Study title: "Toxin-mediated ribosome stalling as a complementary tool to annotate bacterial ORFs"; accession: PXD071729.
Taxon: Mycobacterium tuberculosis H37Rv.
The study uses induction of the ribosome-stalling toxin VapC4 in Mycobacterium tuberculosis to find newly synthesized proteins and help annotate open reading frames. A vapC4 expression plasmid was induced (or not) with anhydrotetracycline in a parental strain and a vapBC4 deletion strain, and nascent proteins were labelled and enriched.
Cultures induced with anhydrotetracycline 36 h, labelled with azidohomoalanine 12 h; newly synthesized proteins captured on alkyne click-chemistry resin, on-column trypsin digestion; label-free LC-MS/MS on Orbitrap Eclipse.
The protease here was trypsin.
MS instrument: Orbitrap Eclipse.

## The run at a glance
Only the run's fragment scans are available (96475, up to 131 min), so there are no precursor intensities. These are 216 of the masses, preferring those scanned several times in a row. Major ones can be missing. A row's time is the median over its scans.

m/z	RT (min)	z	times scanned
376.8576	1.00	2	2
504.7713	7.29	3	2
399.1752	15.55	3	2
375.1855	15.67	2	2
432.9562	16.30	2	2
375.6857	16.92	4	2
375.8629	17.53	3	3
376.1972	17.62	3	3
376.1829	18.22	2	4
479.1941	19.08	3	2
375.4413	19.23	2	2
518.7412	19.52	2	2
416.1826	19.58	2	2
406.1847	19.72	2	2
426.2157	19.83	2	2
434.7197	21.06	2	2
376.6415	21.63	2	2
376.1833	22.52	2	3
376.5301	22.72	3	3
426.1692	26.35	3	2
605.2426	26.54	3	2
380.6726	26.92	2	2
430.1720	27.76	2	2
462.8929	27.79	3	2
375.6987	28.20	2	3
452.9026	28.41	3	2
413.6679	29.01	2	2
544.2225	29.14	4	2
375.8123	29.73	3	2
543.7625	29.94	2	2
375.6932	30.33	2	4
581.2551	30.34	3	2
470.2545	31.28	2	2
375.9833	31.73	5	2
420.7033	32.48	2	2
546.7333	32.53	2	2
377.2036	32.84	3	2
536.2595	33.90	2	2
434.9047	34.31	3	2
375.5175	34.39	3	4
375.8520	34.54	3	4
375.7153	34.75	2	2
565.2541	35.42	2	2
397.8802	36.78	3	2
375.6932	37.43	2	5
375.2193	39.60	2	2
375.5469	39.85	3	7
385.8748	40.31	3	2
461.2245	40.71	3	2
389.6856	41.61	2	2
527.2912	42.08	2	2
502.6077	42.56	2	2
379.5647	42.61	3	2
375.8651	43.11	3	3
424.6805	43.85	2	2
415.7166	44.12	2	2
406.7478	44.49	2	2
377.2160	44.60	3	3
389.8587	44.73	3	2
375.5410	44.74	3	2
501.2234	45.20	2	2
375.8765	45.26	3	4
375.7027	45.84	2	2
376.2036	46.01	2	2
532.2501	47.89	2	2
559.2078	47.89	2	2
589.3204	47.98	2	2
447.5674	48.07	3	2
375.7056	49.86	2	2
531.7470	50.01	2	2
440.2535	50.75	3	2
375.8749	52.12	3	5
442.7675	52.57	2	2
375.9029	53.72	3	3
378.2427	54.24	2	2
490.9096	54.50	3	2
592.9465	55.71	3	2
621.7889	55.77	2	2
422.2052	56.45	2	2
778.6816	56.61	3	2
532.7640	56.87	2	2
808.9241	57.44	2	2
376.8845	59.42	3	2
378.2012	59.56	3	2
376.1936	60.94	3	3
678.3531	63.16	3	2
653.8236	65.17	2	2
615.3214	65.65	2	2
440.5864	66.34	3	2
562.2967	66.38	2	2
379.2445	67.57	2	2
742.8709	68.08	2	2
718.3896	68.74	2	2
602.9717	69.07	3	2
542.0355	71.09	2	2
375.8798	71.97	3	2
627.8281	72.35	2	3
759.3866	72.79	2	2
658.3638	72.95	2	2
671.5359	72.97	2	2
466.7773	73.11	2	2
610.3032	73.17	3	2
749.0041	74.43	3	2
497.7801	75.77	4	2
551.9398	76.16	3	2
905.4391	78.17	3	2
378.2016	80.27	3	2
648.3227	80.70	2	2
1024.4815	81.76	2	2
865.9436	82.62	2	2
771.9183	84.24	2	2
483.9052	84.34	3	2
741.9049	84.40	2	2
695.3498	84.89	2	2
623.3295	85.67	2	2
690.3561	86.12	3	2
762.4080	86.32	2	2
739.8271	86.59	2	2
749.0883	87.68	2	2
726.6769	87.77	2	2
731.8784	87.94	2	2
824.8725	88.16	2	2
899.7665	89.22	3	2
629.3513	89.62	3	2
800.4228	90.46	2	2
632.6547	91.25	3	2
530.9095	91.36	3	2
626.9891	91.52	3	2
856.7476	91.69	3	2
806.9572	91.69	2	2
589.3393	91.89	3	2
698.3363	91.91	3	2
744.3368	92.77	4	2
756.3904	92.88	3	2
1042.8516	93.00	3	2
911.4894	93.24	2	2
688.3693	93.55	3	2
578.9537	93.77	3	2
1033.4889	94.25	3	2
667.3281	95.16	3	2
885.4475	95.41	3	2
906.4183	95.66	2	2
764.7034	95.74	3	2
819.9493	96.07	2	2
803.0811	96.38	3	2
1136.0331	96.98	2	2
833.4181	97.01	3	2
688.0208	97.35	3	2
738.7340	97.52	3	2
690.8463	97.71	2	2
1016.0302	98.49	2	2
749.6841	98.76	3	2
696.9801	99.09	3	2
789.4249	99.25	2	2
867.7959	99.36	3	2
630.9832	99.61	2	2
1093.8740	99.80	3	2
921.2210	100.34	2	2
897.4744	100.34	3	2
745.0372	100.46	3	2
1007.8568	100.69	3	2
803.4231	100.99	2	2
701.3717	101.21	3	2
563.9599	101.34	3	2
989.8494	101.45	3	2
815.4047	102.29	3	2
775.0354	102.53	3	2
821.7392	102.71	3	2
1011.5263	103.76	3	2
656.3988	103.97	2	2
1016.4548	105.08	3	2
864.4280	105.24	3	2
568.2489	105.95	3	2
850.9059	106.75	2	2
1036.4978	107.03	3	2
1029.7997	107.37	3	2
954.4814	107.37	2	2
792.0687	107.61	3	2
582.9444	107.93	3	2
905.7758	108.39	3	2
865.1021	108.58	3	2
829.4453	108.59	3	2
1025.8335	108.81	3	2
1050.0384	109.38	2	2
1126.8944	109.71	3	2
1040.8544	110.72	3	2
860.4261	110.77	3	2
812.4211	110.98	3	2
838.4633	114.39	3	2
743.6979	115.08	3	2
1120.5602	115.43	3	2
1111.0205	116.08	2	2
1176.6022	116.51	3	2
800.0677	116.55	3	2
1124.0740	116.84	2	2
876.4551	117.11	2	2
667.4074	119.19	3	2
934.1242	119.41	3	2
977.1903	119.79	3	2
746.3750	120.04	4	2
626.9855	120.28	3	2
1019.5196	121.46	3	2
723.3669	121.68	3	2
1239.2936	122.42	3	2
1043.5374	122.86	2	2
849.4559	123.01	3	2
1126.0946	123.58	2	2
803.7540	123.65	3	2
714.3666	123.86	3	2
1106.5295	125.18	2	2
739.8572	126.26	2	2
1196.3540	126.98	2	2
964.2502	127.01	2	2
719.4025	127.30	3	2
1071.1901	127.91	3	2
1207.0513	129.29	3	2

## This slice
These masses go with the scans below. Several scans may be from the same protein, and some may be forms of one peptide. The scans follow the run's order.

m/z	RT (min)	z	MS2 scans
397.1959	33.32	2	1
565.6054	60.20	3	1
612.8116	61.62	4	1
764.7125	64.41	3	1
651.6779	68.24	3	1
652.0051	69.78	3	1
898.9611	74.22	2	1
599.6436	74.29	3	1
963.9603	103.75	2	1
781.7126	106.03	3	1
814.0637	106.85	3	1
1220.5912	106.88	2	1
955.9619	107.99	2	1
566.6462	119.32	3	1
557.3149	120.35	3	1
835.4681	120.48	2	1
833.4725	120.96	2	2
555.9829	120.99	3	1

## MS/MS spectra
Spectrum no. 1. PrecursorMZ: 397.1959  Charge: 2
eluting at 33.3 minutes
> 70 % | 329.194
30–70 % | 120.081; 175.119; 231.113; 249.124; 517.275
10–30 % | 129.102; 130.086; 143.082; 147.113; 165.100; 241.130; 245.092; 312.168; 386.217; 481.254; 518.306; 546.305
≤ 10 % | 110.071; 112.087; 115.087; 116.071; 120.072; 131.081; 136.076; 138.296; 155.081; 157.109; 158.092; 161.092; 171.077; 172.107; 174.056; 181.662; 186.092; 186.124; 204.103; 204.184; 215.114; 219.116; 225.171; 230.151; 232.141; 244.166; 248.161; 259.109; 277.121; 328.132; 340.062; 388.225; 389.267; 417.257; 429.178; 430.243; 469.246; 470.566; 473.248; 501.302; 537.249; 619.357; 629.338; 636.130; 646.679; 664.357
Peptide candidates:
- EFSTPGR [very strong, 99%]
Peak assignments: Imm-R-NH3 112.087 | Imm-F 120.081 | internal PG 155.081 | y1-H2O 157.109 | y1-NH3 158.092 | y1 175.119 | y2-NH3 215.114 | y2 232.141 | a2 249.124 | b2-H2O 259.109 | b2 277.121 | y3-NH3 312.168 | y3 329.194 | y4 430.243 | y5 517.275

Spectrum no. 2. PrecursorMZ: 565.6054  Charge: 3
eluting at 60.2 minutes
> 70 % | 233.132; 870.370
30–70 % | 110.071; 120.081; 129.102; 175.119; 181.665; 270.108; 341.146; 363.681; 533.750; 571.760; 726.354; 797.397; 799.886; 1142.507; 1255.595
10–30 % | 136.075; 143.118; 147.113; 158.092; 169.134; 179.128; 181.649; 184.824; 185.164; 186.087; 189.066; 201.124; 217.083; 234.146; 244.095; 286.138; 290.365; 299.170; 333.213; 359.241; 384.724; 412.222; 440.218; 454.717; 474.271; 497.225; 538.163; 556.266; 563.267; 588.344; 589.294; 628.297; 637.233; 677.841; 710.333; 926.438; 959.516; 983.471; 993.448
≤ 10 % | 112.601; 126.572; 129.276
Peptide candidates:
- PGDAVLSEEAHDDLAR [very strong, 99%]
Peak assignments: Imm-H 110.071 | y1-NH3 158.092 | y1 175.119 | internal GDA 244.095 | b3 270.108 | internal DAV 286.138 | b4 341.146 | y3 359.241 | y6 2+ 363.681 | a5 412.222 | b5 440.218 | y8-H2O 2+ 454.717 | y4 474.271 | y10 2+ 571.760 | y5 589.294 | y11 2+ 628.297 | y12 2+ 677.841 | y6 726.354 | y7 797.397 | y8 926.438 | y10 1142.507 | y11 1255.595

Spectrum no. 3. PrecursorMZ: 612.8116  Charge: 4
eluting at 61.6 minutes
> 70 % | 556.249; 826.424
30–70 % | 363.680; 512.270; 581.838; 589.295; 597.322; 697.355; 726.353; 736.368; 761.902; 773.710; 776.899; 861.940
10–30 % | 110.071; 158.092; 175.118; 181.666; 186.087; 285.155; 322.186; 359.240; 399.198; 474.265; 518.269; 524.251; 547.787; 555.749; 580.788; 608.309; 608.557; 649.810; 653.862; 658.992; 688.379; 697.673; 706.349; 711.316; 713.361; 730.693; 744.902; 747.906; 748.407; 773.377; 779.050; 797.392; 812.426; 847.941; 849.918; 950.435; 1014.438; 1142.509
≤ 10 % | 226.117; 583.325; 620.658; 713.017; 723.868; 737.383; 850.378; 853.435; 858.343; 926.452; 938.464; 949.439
Compared with scan 2, the neutral mass is about 753.42 Da heavier. Recurring here: that scan's y1, y3, y4, y5, y6, y6 2+, y7 and y10.
Peptide candidates:
- RLQAERPGDAVLSEEAHDDLAR [very strong, 99%]
Peak assignments: Imm-H 110.071 | y1-NH3 158.092 | y1 175.118 | y3 359.240 | y6 2+ 363.680 | y7 2+ 399.198 | y4 474.265 | b9 2+ 512.270 | b10 2+ 547.787 | y5 589.295 | b11 2+ 597.322 | prec-H2O 4+ 608.309 | prec-NH3 4+ 608.557 | b17 3+ 620.658 | b12 2+ 653.862 | b18 3+ 658.992 | b13-H2O 2+ 688.379 | y13 2+ 713.361 | y6 726.353 | b14 2+ 761.902 | y7 797.392 | b15 2+ 826.424 | b16-NH3 2+ 853.435 | b16 2+ 861.940 | y10 1142.509

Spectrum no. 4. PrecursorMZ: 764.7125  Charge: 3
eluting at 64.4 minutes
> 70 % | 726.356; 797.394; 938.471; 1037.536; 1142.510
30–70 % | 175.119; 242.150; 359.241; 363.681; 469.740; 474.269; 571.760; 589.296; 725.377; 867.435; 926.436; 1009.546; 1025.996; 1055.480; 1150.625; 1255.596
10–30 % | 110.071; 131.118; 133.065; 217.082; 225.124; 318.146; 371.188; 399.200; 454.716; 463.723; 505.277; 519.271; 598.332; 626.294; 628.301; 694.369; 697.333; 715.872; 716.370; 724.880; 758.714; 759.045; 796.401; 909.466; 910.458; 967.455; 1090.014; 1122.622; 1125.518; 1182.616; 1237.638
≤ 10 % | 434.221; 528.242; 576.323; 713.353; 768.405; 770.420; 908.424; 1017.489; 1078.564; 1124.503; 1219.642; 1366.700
Compared with scan 3, this peptide measures about 156.10 Da lighter. Recurring here: that scan's y4, y5, y6, y6 2+, y7, y7 2+, y10 and y13 2+. Moved by the same mass, divided by the ion's charge: that scan's b9 2+ to 434.221 (b8 2+ here), b10 2+ to 469.740 (b9 2+ here), b11 2+ to 519.271 (b10 2+ here).
Peptide candidates:
- LQAERPGDAVLSEEAHDDLAR [very strong, 99%]
Peak assignments: Imm-H 110.071 | y1 175.119 | internal SE 217.082 | b2-NH3 225.124 | b2 242.150 | y3 359.241 | y6 2+ 363.681 | y7 2+ 399.200 | b8 2+ 434.221 | y8-H2O 2+ 454.716 | y8 2+ 463.723 | b9 2+ 469.740 | y4 474.269 | b10 2+ 519.271 | y9 2+ 528.242 | y10 2+ 571.760 | y5 589.296 | b5 598.332 | y11 2+ 628.301 | y13 2+ 713.353 | y6 726.356 | prec-H2O 3+ 758.714 | prec-NH3 3+ 759.045 | y7 797.394 | b8 867.435 | y8-H2O 908.424 | y8 926.436 | b9 938.471 | b18 2+ 967.455 | a10 1009.546 | y19-NH3 2+ 1017.489 | y19 2+ 1025.996 | b10 1037.536 | y9 1055.480 | y10-H2O 1124.503 | y10 1142.510 | b11 1150.625 | b12-H2O 1219.642 | y11 1255.596 | b13 1366.700

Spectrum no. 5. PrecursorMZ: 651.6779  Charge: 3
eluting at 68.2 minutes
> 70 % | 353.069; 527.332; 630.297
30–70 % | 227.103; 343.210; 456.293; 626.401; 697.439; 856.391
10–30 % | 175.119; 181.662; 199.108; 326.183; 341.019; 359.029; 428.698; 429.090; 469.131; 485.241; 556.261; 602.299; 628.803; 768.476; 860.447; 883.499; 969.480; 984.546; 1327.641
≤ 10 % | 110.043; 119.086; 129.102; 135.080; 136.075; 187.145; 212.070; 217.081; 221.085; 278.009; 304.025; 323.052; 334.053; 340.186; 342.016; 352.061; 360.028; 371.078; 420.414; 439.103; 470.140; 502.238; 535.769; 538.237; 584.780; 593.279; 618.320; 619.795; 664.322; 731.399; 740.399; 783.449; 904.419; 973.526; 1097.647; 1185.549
Peptide candidates:
- RSSNGQPEITDAAVALPAR [very strong, 99%]
Peak assignments: y1 175.119 | internal PE-CO 199.108 | internal TD 217.081 | internal PE 227.103 | y3-NH3 326.183 | internal PEI 340.186 | y3 343.210 | b8 2+ 428.698 | y4 456.293 | b9 2+ 485.241 | b5 502.238 | y5 527.332 | b10 2+ 535.769 | internal PEITD 556.261 | b11 2+ 593.279 | a6 602.299 | b12-H2O 2+ 619.795 | y6 626.401 | b12 2+ 628.803 | b6 630.297 | b13 2+ 664.322 | y7 697.439 | y8 768.476 | b8 856.391 | y9 883.499 | b9 969.480 | y10 984.546 | y11 1097.647 | b11 1185.549 | b13 1327.641

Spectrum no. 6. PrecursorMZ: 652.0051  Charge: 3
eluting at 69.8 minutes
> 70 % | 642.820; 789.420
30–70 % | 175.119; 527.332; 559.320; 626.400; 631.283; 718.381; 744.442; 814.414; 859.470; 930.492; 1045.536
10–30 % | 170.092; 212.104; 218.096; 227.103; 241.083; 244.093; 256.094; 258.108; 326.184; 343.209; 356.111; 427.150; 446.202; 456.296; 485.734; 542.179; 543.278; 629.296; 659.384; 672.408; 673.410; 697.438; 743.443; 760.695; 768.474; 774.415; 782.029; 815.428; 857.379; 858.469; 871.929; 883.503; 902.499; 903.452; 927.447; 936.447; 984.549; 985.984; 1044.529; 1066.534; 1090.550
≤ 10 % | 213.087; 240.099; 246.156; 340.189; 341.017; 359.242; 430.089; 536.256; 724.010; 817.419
Compared with scan 5, this peptide measures about 0.98 Da heavier. Recurring here: that scan's y3, y4, y5, y6, y7, y8, y9 and y10. Shifted by that mass, divided by the ion's charge: that scan's b6 to 631.283, b8 to 857.379, b9 2+ to 485.734, b10 2+ to 536.256, b12 2+ to 629.296.
Peptide candidates:
- RSSN(+0.98)GQPEITDAAVALPAR [strong, 95%]
Peak assignments: y1 175.119 | y2 246.156 | internal DAA 258.108 | y3-NH3 326.184 | internal PEI 340.189 | y3 343.209 | b4 446.202 | y4 456.296 | b9 2+ 485.734 | y5 527.332 | b10 2+ 536.256 | y6 626.400 | b12 2+ 629.296 | b6 631.283 | y7 697.438 | y8 768.474 | b8 857.379 | y9 883.503 | y10 984.549

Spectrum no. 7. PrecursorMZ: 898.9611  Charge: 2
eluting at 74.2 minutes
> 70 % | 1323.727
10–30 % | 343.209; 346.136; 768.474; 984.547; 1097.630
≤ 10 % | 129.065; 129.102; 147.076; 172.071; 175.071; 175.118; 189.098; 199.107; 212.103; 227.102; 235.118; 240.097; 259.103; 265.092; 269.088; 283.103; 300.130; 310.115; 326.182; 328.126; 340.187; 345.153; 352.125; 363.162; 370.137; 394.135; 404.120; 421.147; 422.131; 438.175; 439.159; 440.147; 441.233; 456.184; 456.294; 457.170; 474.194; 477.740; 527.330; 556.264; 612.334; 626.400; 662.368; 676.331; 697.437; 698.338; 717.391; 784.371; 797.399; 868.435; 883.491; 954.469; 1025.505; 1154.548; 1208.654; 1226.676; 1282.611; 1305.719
Compared with scan 5, this peptide measures about 156.10 Da lighter. The peaks in common include that scan's y3, y4, y5, y6, y7, y8, y10 and y11. Moved by the same mass: that scan's b5 to 346.136 (b4 here), b6 to 474.194 (b5 here).
Peptide candidates:
- SSNGQPEITDAAVALPAR [very strong, 99%]
Peak assignments: a2 147.076 | internal NG 172.071 | b2 175.071 | y1 175.118 | internal PE-CO 199.107 | internal PE 227.102 | internal SNG 259.103 | internal NGQ 300.130 | y3-NH3 326.182 | b4-H2O 328.126 | internal PEI 340.187 | y3 343.209 | b4 346.136 | internal PEIT 441.233 | b5-H2O 456.184 | y4 456.294 | b5-NH3 457.170 | b5 474.194 | y5 527.330 | internal PEITD 556.264 | y6 626.400 | y13 2+ 662.368 | y7 697.437 | y14-H2O 2+ 717.391 | y8 768.474 | y10 984.547 | y11 1097.630 | y12-H2O 1208.654 | y12 1226.676 | y13-H2O 1305.719 | y13 1323.727

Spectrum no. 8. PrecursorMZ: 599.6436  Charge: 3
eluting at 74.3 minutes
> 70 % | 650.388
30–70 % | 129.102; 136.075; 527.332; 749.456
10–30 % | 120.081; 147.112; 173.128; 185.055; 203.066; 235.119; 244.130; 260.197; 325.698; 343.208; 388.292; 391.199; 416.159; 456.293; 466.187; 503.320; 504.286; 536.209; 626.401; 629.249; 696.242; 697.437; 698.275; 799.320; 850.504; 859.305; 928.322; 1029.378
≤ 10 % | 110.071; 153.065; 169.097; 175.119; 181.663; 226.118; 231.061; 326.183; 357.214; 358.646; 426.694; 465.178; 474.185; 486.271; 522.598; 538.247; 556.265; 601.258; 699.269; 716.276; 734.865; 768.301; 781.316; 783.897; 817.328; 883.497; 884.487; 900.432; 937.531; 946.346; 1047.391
The same neutral mass as scan 7, in a different charge state and at about the same time. Recurring here: that scan's y1, y3, y4, y5, y6 and y7.
Peptide candidates:
- SSNGQPEITDAAVALPAR [strong, 90%]
Peak assignments: y1 175.119 | y3-NH3 326.183 | y3 343.208 | y4 456.293 | y5 527.332 | y6 626.401 | y7 697.437 | y9 883.497
Probable co-eluting peptide: DDPHAC(+57.02)YSTVFDKLK/3 at m/z 599.28, with y1 147.112 | b2 231.061 | y2 260.197 | y3 388.292 | y4 503.320 | b5 536.209 | y5 650.388 | b6 696.242 | y6 749.456 | y7 850.504 | b7 859.305 | y8 937.531 | b9 1047.391

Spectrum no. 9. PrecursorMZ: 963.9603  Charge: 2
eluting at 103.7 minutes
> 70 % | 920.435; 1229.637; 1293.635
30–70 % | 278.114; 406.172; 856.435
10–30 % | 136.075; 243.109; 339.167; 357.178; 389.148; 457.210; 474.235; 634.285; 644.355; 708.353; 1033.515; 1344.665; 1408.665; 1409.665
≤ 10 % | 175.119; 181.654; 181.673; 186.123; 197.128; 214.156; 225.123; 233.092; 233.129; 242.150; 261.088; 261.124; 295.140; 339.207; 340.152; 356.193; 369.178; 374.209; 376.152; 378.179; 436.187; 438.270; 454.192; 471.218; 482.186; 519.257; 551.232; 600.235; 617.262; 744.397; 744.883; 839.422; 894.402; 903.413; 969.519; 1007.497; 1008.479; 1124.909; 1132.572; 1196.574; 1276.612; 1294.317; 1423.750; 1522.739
Peptide candidates:
- YNQLDPYLPDLLM(+15.99)C(+57.02)R [very strong, 99%]
Peak assignments: Imm-Y 136.075 | y1 175.119 | internal QL-CO 214.156 | internal PY-CO 233.129 | internal QL 242.150 | internal NQ 243.109 | b2-NH3 261.088 | internal PY 261.124 | b2 278.114 | internal NQL 356.193 | internal QLD 357.178 | internal PYL 374.209 | internal DPY 376.152 | a3 378.179 | b3-NH3 389.148 | b3 406.172 | internal NQLD 471.218 | y3 482.186 | b4 519.257 | b5-NH3 617.262 | b5 634.285 | y5-CH4SO 644.355 | y5 708.353 | y7-CH4SO 856.435 | b7 894.402 | y7-NH3 903.413 | y7 920.435 | y8-CH4SO 969.519 | y8 1033.515 | y9 1196.574 | y10-CH4SO 1229.637 | y10-NH3 1276.612 | y10 1293.635 | y11-CH4SO 1344.665 | y11 1408.665 | y11 iso1 1409.665

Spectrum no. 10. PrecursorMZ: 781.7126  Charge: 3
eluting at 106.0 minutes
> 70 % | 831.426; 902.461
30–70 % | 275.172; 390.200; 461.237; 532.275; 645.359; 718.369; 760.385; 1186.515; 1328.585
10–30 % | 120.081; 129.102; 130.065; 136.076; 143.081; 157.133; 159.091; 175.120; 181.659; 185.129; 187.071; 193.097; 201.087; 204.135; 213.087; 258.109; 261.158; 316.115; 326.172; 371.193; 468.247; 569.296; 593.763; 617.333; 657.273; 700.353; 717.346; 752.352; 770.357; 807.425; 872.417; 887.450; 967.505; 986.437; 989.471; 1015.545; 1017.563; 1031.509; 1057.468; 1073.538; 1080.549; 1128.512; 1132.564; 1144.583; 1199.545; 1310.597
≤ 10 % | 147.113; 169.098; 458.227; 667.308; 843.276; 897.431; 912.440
Peptide candidates:
- AAPDLTDDLTDAELAADLAADAGK [very strong, 99%]
Peak assignments: y1-H2O 129.102 | b2 143.081 | y1 147.113 | internal LA-CO 157.133 | internal AP 169.098 | internal LA 185.129 | internal DA 187.071 | internal AE 201.087 | y2 204.135 | internal PD 213.087 | internal AAD 258.109 | y3 275.172 | internal DAE 316.115 | internal PDL 326.172 | internal LAAD 371.193 | y4 390.200 | y5 461.237 | b5 468.247 | y6 532.275 | b6 569.296 | y7 645.359 | internal PDLTDD 657.273 | y8 760.385 | y9 831.426 | y10 902.461 | b9 912.440 | y11 1015.545 | b11 1128.512 | y12 1144.583 | b12 1199.545 | b13 1328.585

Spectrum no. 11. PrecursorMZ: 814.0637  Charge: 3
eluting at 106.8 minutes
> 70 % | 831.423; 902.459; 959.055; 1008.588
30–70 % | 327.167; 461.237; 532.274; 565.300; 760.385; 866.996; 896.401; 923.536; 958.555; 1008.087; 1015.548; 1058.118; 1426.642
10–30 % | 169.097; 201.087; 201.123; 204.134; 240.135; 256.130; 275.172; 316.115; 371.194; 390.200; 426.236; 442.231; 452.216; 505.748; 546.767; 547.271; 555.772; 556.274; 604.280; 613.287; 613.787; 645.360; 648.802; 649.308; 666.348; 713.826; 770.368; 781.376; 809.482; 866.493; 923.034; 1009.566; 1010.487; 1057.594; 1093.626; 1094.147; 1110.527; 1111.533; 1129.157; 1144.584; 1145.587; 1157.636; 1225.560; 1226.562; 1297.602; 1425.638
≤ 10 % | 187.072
Against scan 10, this peptide measures about 97.05 Da heavier. Shared peaks include scan 10's y5, y6, y7, y8, y9, y10, y11 and y12. Moved by the same mass: scan 10's b2 to 240.135 (b3 here), b5 to 565.300 (b6 here), b6 to 666.348 (b7 here), b11 to 1225.560 (b12 here), b13 to 1425.638 (b14 here).
Peptide candidates:
- PAAPDLTDDLTDAELAADLAADAGK [very strong, 99%]
Peak assignments: b2 169.097 | y2 204.134 | b3 240.135 | y3 275.172 | internal DAE 316.115 | internal LAAD 371.194 | y4 390.200 | b5 452.216 | y5 461.237 | y6 532.274 | b6 565.300 | y7 645.360 | b7 666.348 | y8 760.385 | b8 781.376 | y9 831.423 | b9 896.401 | y10 902.459 | y11 1015.548 | b11 1110.527 | b11 iso1 1111.533 | y12 1144.584 | y12 iso1 1145.587 | b12 1225.560 | b12 iso1 1226.562 | b14 1425.638 | b14 iso1 1426.642

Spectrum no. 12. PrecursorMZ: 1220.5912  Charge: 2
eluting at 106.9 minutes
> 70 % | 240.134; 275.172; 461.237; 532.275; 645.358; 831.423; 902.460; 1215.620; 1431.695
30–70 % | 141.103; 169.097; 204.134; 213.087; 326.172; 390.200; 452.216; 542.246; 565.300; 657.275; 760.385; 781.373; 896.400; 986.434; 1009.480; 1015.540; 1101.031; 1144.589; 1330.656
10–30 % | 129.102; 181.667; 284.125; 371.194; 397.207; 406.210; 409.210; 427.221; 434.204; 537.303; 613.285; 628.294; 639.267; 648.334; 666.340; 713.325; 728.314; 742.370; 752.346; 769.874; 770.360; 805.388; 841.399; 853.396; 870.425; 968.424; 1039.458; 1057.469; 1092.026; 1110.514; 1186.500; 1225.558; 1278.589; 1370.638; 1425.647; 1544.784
Same neutral mass as scan 11, in a different charge state and at about the same time. Shared peaks include scan 11's y5, y6, y7, y8, y9, y10, y11 and y12.
Peptide candidates:
- PAAPDLTDDLTDAELAADLAADAGK [very strong, 99%]
Peak assignments: y1-H2O 129.102 | a2 141.103 | b2 169.097 | y2 204.134 | internal PD 213.087 | b3 240.134 | y3 275.172 | internal APD 284.125 | internal PDL 326.172 | internal LAAD 371.194 | y4 390.200 | internal APDL 397.207 | internal PDLT 427.221 | b5-H2O 434.204 | b5 452.216 | y5 461.237 | y6 532.275 | a6 537.303 | internal PDLTD 542.246 | b6 565.300 | y7 645.358 | b7-H2O 648.334 | internal PDLTDD 657.275 | b7 666.340 | y8-H2O 742.370 | y8 760.385 | b8 781.373 | y9 831.423 | b9 896.400 | y10 902.460 | b10 1009.480 | y11 1015.540 | y22-H2O 2+ 1092.026 | y22 2+ 1101.031 | y12 1144.589 | y13 1215.620 | b12 1225.558 | b13-H2O 1278.589 | y14 1330.656 | b14 1425.647 | y15 1431.695 | y16 1544.784

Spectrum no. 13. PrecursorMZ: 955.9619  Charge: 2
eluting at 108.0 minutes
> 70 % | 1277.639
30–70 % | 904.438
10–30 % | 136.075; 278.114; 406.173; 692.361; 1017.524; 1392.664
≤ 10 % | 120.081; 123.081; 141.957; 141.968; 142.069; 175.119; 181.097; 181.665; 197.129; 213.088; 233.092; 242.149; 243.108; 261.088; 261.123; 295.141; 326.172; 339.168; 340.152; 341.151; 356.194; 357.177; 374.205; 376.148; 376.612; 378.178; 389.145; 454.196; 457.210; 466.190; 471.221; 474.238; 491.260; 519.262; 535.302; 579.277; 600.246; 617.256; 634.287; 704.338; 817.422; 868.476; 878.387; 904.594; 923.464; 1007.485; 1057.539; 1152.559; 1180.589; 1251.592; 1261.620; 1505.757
Relative to scan 9, the neutral mass is about 16.00 Da lighter. Shared peaks include that scan's b2, b3, b4, b5 and y1. Moved by the same mass: that scan's y3 to 466.190, y5 to 692.361, y7 to 904.438, y8 to 1017.524, y9 to 1180.589.
Peptide candidates:
- YNQLDPYLPDLLMC(+57.02)R [very strong, 99%]
Peak assignments: Imm-Y 136.075 | y1 175.119 | internal DP 213.088 | internal QL 242.149 | internal NQ 243.108 | b2-NH3 261.088 | internal PY 261.123 | b2 278.114 | internal LDP 326.172 | internal NQL 356.194 | internal QLD 357.177 | internal DPY 376.148 | a3 378.178 | b3-NH3 389.145 | b3 406.173 | y3 466.190 | internal NQLD 471.221 | a4 491.260 | b4 519.262 | y4 579.277 | b5-NH3 617.256 | b5 634.287 | y5 692.361 | y7 904.438 | b8 1007.485 | y8 1017.524 | y9 1180.589 | y10 1277.639 | y11 1392.664 | y12 1505.757

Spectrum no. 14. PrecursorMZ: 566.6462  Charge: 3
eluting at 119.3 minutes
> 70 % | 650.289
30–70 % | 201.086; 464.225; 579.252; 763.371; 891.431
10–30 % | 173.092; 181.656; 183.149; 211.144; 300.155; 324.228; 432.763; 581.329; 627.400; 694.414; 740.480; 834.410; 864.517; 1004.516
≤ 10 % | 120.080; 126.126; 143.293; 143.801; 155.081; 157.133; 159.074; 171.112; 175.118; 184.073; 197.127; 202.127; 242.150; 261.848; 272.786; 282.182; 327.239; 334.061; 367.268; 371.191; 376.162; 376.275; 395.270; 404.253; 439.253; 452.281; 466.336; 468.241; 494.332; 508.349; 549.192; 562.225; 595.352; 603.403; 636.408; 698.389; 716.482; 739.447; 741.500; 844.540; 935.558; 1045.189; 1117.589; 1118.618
Peptide candidates:
- AEVAPILLGAIADAW(+31.99)R [strong, 90%]
Peak assignments: internal VA 171.112 | a2 173.092 | y1 175.118 | internal PI-CO 183.149 | b2 201.086 | internal PI 211.144 | internal LGA 242.150 | internal API 282.182 | b3 300.155 | internal PIL 324.228 | b4 371.191 | y2-NH3 376.162 | y3 464.225 | b5 468.241 | internal PILLG 494.332 | y4-NH3 562.225 | y4 579.252 | b6 581.329 | y5 650.289 | b7 694.414 | y6 763.371 | y7 834.410 | b9 864.517 | y8 891.431 | b10 935.558 | y9 1004.516 | y10 1117.589

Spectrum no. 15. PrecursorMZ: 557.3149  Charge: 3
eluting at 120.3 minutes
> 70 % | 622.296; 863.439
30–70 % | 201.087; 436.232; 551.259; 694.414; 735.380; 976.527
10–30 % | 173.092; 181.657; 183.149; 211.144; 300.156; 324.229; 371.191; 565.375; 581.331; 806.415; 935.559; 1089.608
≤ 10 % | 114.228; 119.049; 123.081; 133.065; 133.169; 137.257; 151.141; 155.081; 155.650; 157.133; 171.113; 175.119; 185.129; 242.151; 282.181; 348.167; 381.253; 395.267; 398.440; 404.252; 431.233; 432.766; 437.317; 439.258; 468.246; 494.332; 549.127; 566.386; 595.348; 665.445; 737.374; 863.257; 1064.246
Compared with scan 14, this peptide measures about 27.99 Da lighter. Recurring here: that scan's b2, b3, b4, b5, b6, b7, b10 and y1. Moved by the same mass: that scan's y3 to 436.232, y4 to 551.259, y5 to 622.296, y6 to 735.380, y7 to 806.415.
Peptide candidates:
- AEVAPILLGAIADAW(+3.99)R [strong, 90%]
Peak assignments: internal AI-CO 157.133 | internal VA 171.113 | a2 173.092 | y1 175.119 | internal PI-CO 183.149 | internal AI 185.129 | b2 201.087 | internal PI 211.144 | internal LGA 242.151 | internal API 282.181 | b3 300.156 | internal PIL 324.229 | y2-NH3 348.167 | b4 371.191 | internal VAPI 381.253 | internal APIL 395.267 | y3 436.232 | internal PILL 437.317 | b5 468.246 | internal PILLG 494.332 | y4 551.259 | internal PILLGA 565.375 | b6 581.331 | y5 622.296 | b7 694.414 | y6 735.380 | y7 806.415 | y8 863.439 | b10 935.559 | y9 976.527 | y10 1089.608

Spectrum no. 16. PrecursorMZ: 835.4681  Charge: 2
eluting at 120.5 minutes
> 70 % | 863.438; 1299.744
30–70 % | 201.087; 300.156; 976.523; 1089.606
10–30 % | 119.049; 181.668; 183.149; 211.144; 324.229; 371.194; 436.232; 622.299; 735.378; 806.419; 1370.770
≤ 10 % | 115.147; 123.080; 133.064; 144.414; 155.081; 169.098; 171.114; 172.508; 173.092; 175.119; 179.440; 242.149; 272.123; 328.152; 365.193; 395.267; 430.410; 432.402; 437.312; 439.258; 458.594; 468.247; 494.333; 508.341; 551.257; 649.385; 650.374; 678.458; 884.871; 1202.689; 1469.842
Same neutral mass as scan 15, in a different charge state and at about the same time. Shared peaks include that scan's y3, y4, y5, y6, y7, y8, y9 and y10.
Peptide candidates:
- AEVAPILLGAIADAW(+3.99)R [strong, 90%]
Peak assignments: internal AP 169.098 | internal VA 171.114 | a2 173.092 | y1 175.119 | internal PI-CO 183.149 | b2 201.087 | internal PI 211.144 | internal LGA 242.149 | b3 300.156 | internal PIL 324.229 | y2 365.193 | b4 371.194 | internal APIL 395.267 | y3 436.232 | internal PILL 437.312 | b5 468.247 | internal PILLG 494.333 | y4 551.257 | y5 622.299 | y12 2+ 650.374 | y6 735.378 | y7 806.419 | y8 863.438 | y9 976.523 | y10 1089.606 | y11 1202.689 | y12 1299.744 | y13 1370.770 | y14 1469.842

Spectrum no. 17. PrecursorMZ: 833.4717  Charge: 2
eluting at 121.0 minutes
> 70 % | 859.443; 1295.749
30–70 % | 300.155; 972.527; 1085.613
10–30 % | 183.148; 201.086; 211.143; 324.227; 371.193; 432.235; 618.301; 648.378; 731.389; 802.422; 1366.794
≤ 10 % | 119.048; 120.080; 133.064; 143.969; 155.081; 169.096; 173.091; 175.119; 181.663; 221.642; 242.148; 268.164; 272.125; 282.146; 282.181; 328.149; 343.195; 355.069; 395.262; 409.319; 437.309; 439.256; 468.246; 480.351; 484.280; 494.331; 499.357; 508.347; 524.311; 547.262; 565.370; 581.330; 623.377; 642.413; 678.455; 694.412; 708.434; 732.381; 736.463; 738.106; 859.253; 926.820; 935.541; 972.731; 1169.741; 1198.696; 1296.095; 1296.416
Relative to scan 16, the neutral mass is about 3.99 Da lighter. Shared peaks include scan 16's b2, b3, b4, b5 and y1. Moved by the same mass: that scan's y3 to 432.235, y4 to 547.262, y5 to 618.301, y6 to 731.389, y7 to 802.422.
Peptide candidates:
- AEVAPILLGAIADAWR [very strong, 99%]
Peak assignments: internal AP 169.096 | a2 173.091 | y1 175.119 | internal PI-CO 183.148 | b2 201.086 | internal PI 211.143 | internal LGA 242.148 | internal VAP 268.164 | b3-H2O 282.146 | internal API 282.181 | b3 300.155 | internal PIL 324.227 | b4 371.193 | internal APIL 395.262 | y3 432.235 | b5 468.246 | internal PILLG 494.331 | y4 547.262 | internal PILLGA 565.370 | b6 581.330 | y5 618.301 | y12 2+ 648.378 | b7 694.412 | y6 731.389 | y7 802.422 | y8 859.443 | y9 972.527 | y10 1085.613 | y11 1198.696 | y12 1295.749 | y13 1366.794

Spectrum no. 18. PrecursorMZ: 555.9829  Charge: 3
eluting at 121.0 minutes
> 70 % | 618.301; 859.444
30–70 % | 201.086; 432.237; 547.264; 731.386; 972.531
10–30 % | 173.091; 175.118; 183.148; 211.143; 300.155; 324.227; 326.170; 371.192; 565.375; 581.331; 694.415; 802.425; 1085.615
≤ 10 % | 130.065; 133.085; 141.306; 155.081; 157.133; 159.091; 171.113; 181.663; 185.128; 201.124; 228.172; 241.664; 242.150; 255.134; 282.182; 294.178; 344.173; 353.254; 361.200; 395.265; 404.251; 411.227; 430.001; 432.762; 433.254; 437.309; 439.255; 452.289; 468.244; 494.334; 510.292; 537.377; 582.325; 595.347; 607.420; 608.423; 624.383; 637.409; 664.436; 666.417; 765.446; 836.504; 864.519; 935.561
The same neutral mass as scan 17, in a different charge state and at about the same time. Recurring here: scan 17's y3, y4, y5, y6, y7, y8, y9 and y10.
Peptide candidates:
- AEVAPILLGAIADAWR [very strong, 99%]
Peak assignments: internal AI-CO 157.133 | Imm-W 159.091 | internal VA 171.113 | a2 173.091 | y1 175.118 | internal PI-CO 183.148 | internal AI 185.128 | b2 201.086 | internal PI 211.143 | internal LGA 242.150 | internal API 282.182 | b3 300.155 | internal PIL 324.227 | y2-NH3 344.173 | y2 361.200 | b4 371.192 | internal APIL 395.265 | y3 432.237 | b5 468.244 | internal PILLG 494.334 | y4 547.264 | internal PILLGA 565.375 | b6 581.331 | y5 618.301 | a7 666.417 | b7 694.415 | y6 731.386 | y7 802.425 | y8 859.444 | b9 864.519 | b10 935.561 | y9 972.531 | y10 1085.615

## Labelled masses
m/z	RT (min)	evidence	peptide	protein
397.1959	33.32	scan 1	EFSTPGR	cysQ
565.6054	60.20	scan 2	PGDAVLSEEAHDDLAR	cysQ
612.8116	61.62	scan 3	RLQAERPGDAVLSEEAHDDLAR	cysQ
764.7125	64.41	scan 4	LQAERPGDAVLSEEAHDDLAR	cysQ
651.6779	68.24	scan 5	RSSNGQPEITDAAVALPAR	cysQ
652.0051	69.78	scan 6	RSSN(+0.98)GQPEITDAAVALPAR	cysQ
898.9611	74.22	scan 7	SSNGQPEITDAAVALPAR	cysQ
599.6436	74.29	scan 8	SSNGQPEITDAAVALPAR	cysQ
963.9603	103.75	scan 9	YNQLDPYLPDLLM(+15.99)C(+57.02)R	cysQ
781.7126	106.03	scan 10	AAPDLTDDLTDAELAADLAADAGK	cysQ
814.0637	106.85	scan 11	PAAPDLTDDLTDAELAADLAADAGK	cysQ
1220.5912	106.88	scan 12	PAAPDLTDDLTDAELAADLAADAGK	cysQ
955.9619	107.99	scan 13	YNQLDPYLPDLLMC(+57.02)R	cysQ
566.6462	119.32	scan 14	AEVAPILLGAIADAW(+31.99)R	cysQ
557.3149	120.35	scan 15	AEVAPILLGAIADAW(+3.99)R	cysQ
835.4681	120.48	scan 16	AEVAPILLGAIADAW(+3.99)R	cysQ
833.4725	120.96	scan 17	AEVAPILLGAIADAWR	cysQ
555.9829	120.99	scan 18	AEVAPILLGAIADAWR	cysQ

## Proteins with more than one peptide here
- Scans 1, 2, 3, 4, 5, 6, 7, 8, 9, 10, 11, 12, 13, 14, 15, 16, 17 and 18: 10 peptides of 3'-phosphoadenosine 5'-phosphate phosphatase (cysQ, P9WKJ1). These scans cover residues 4-28, 60-81, 98-104, 116-134 and 237-267 of its 267 residues.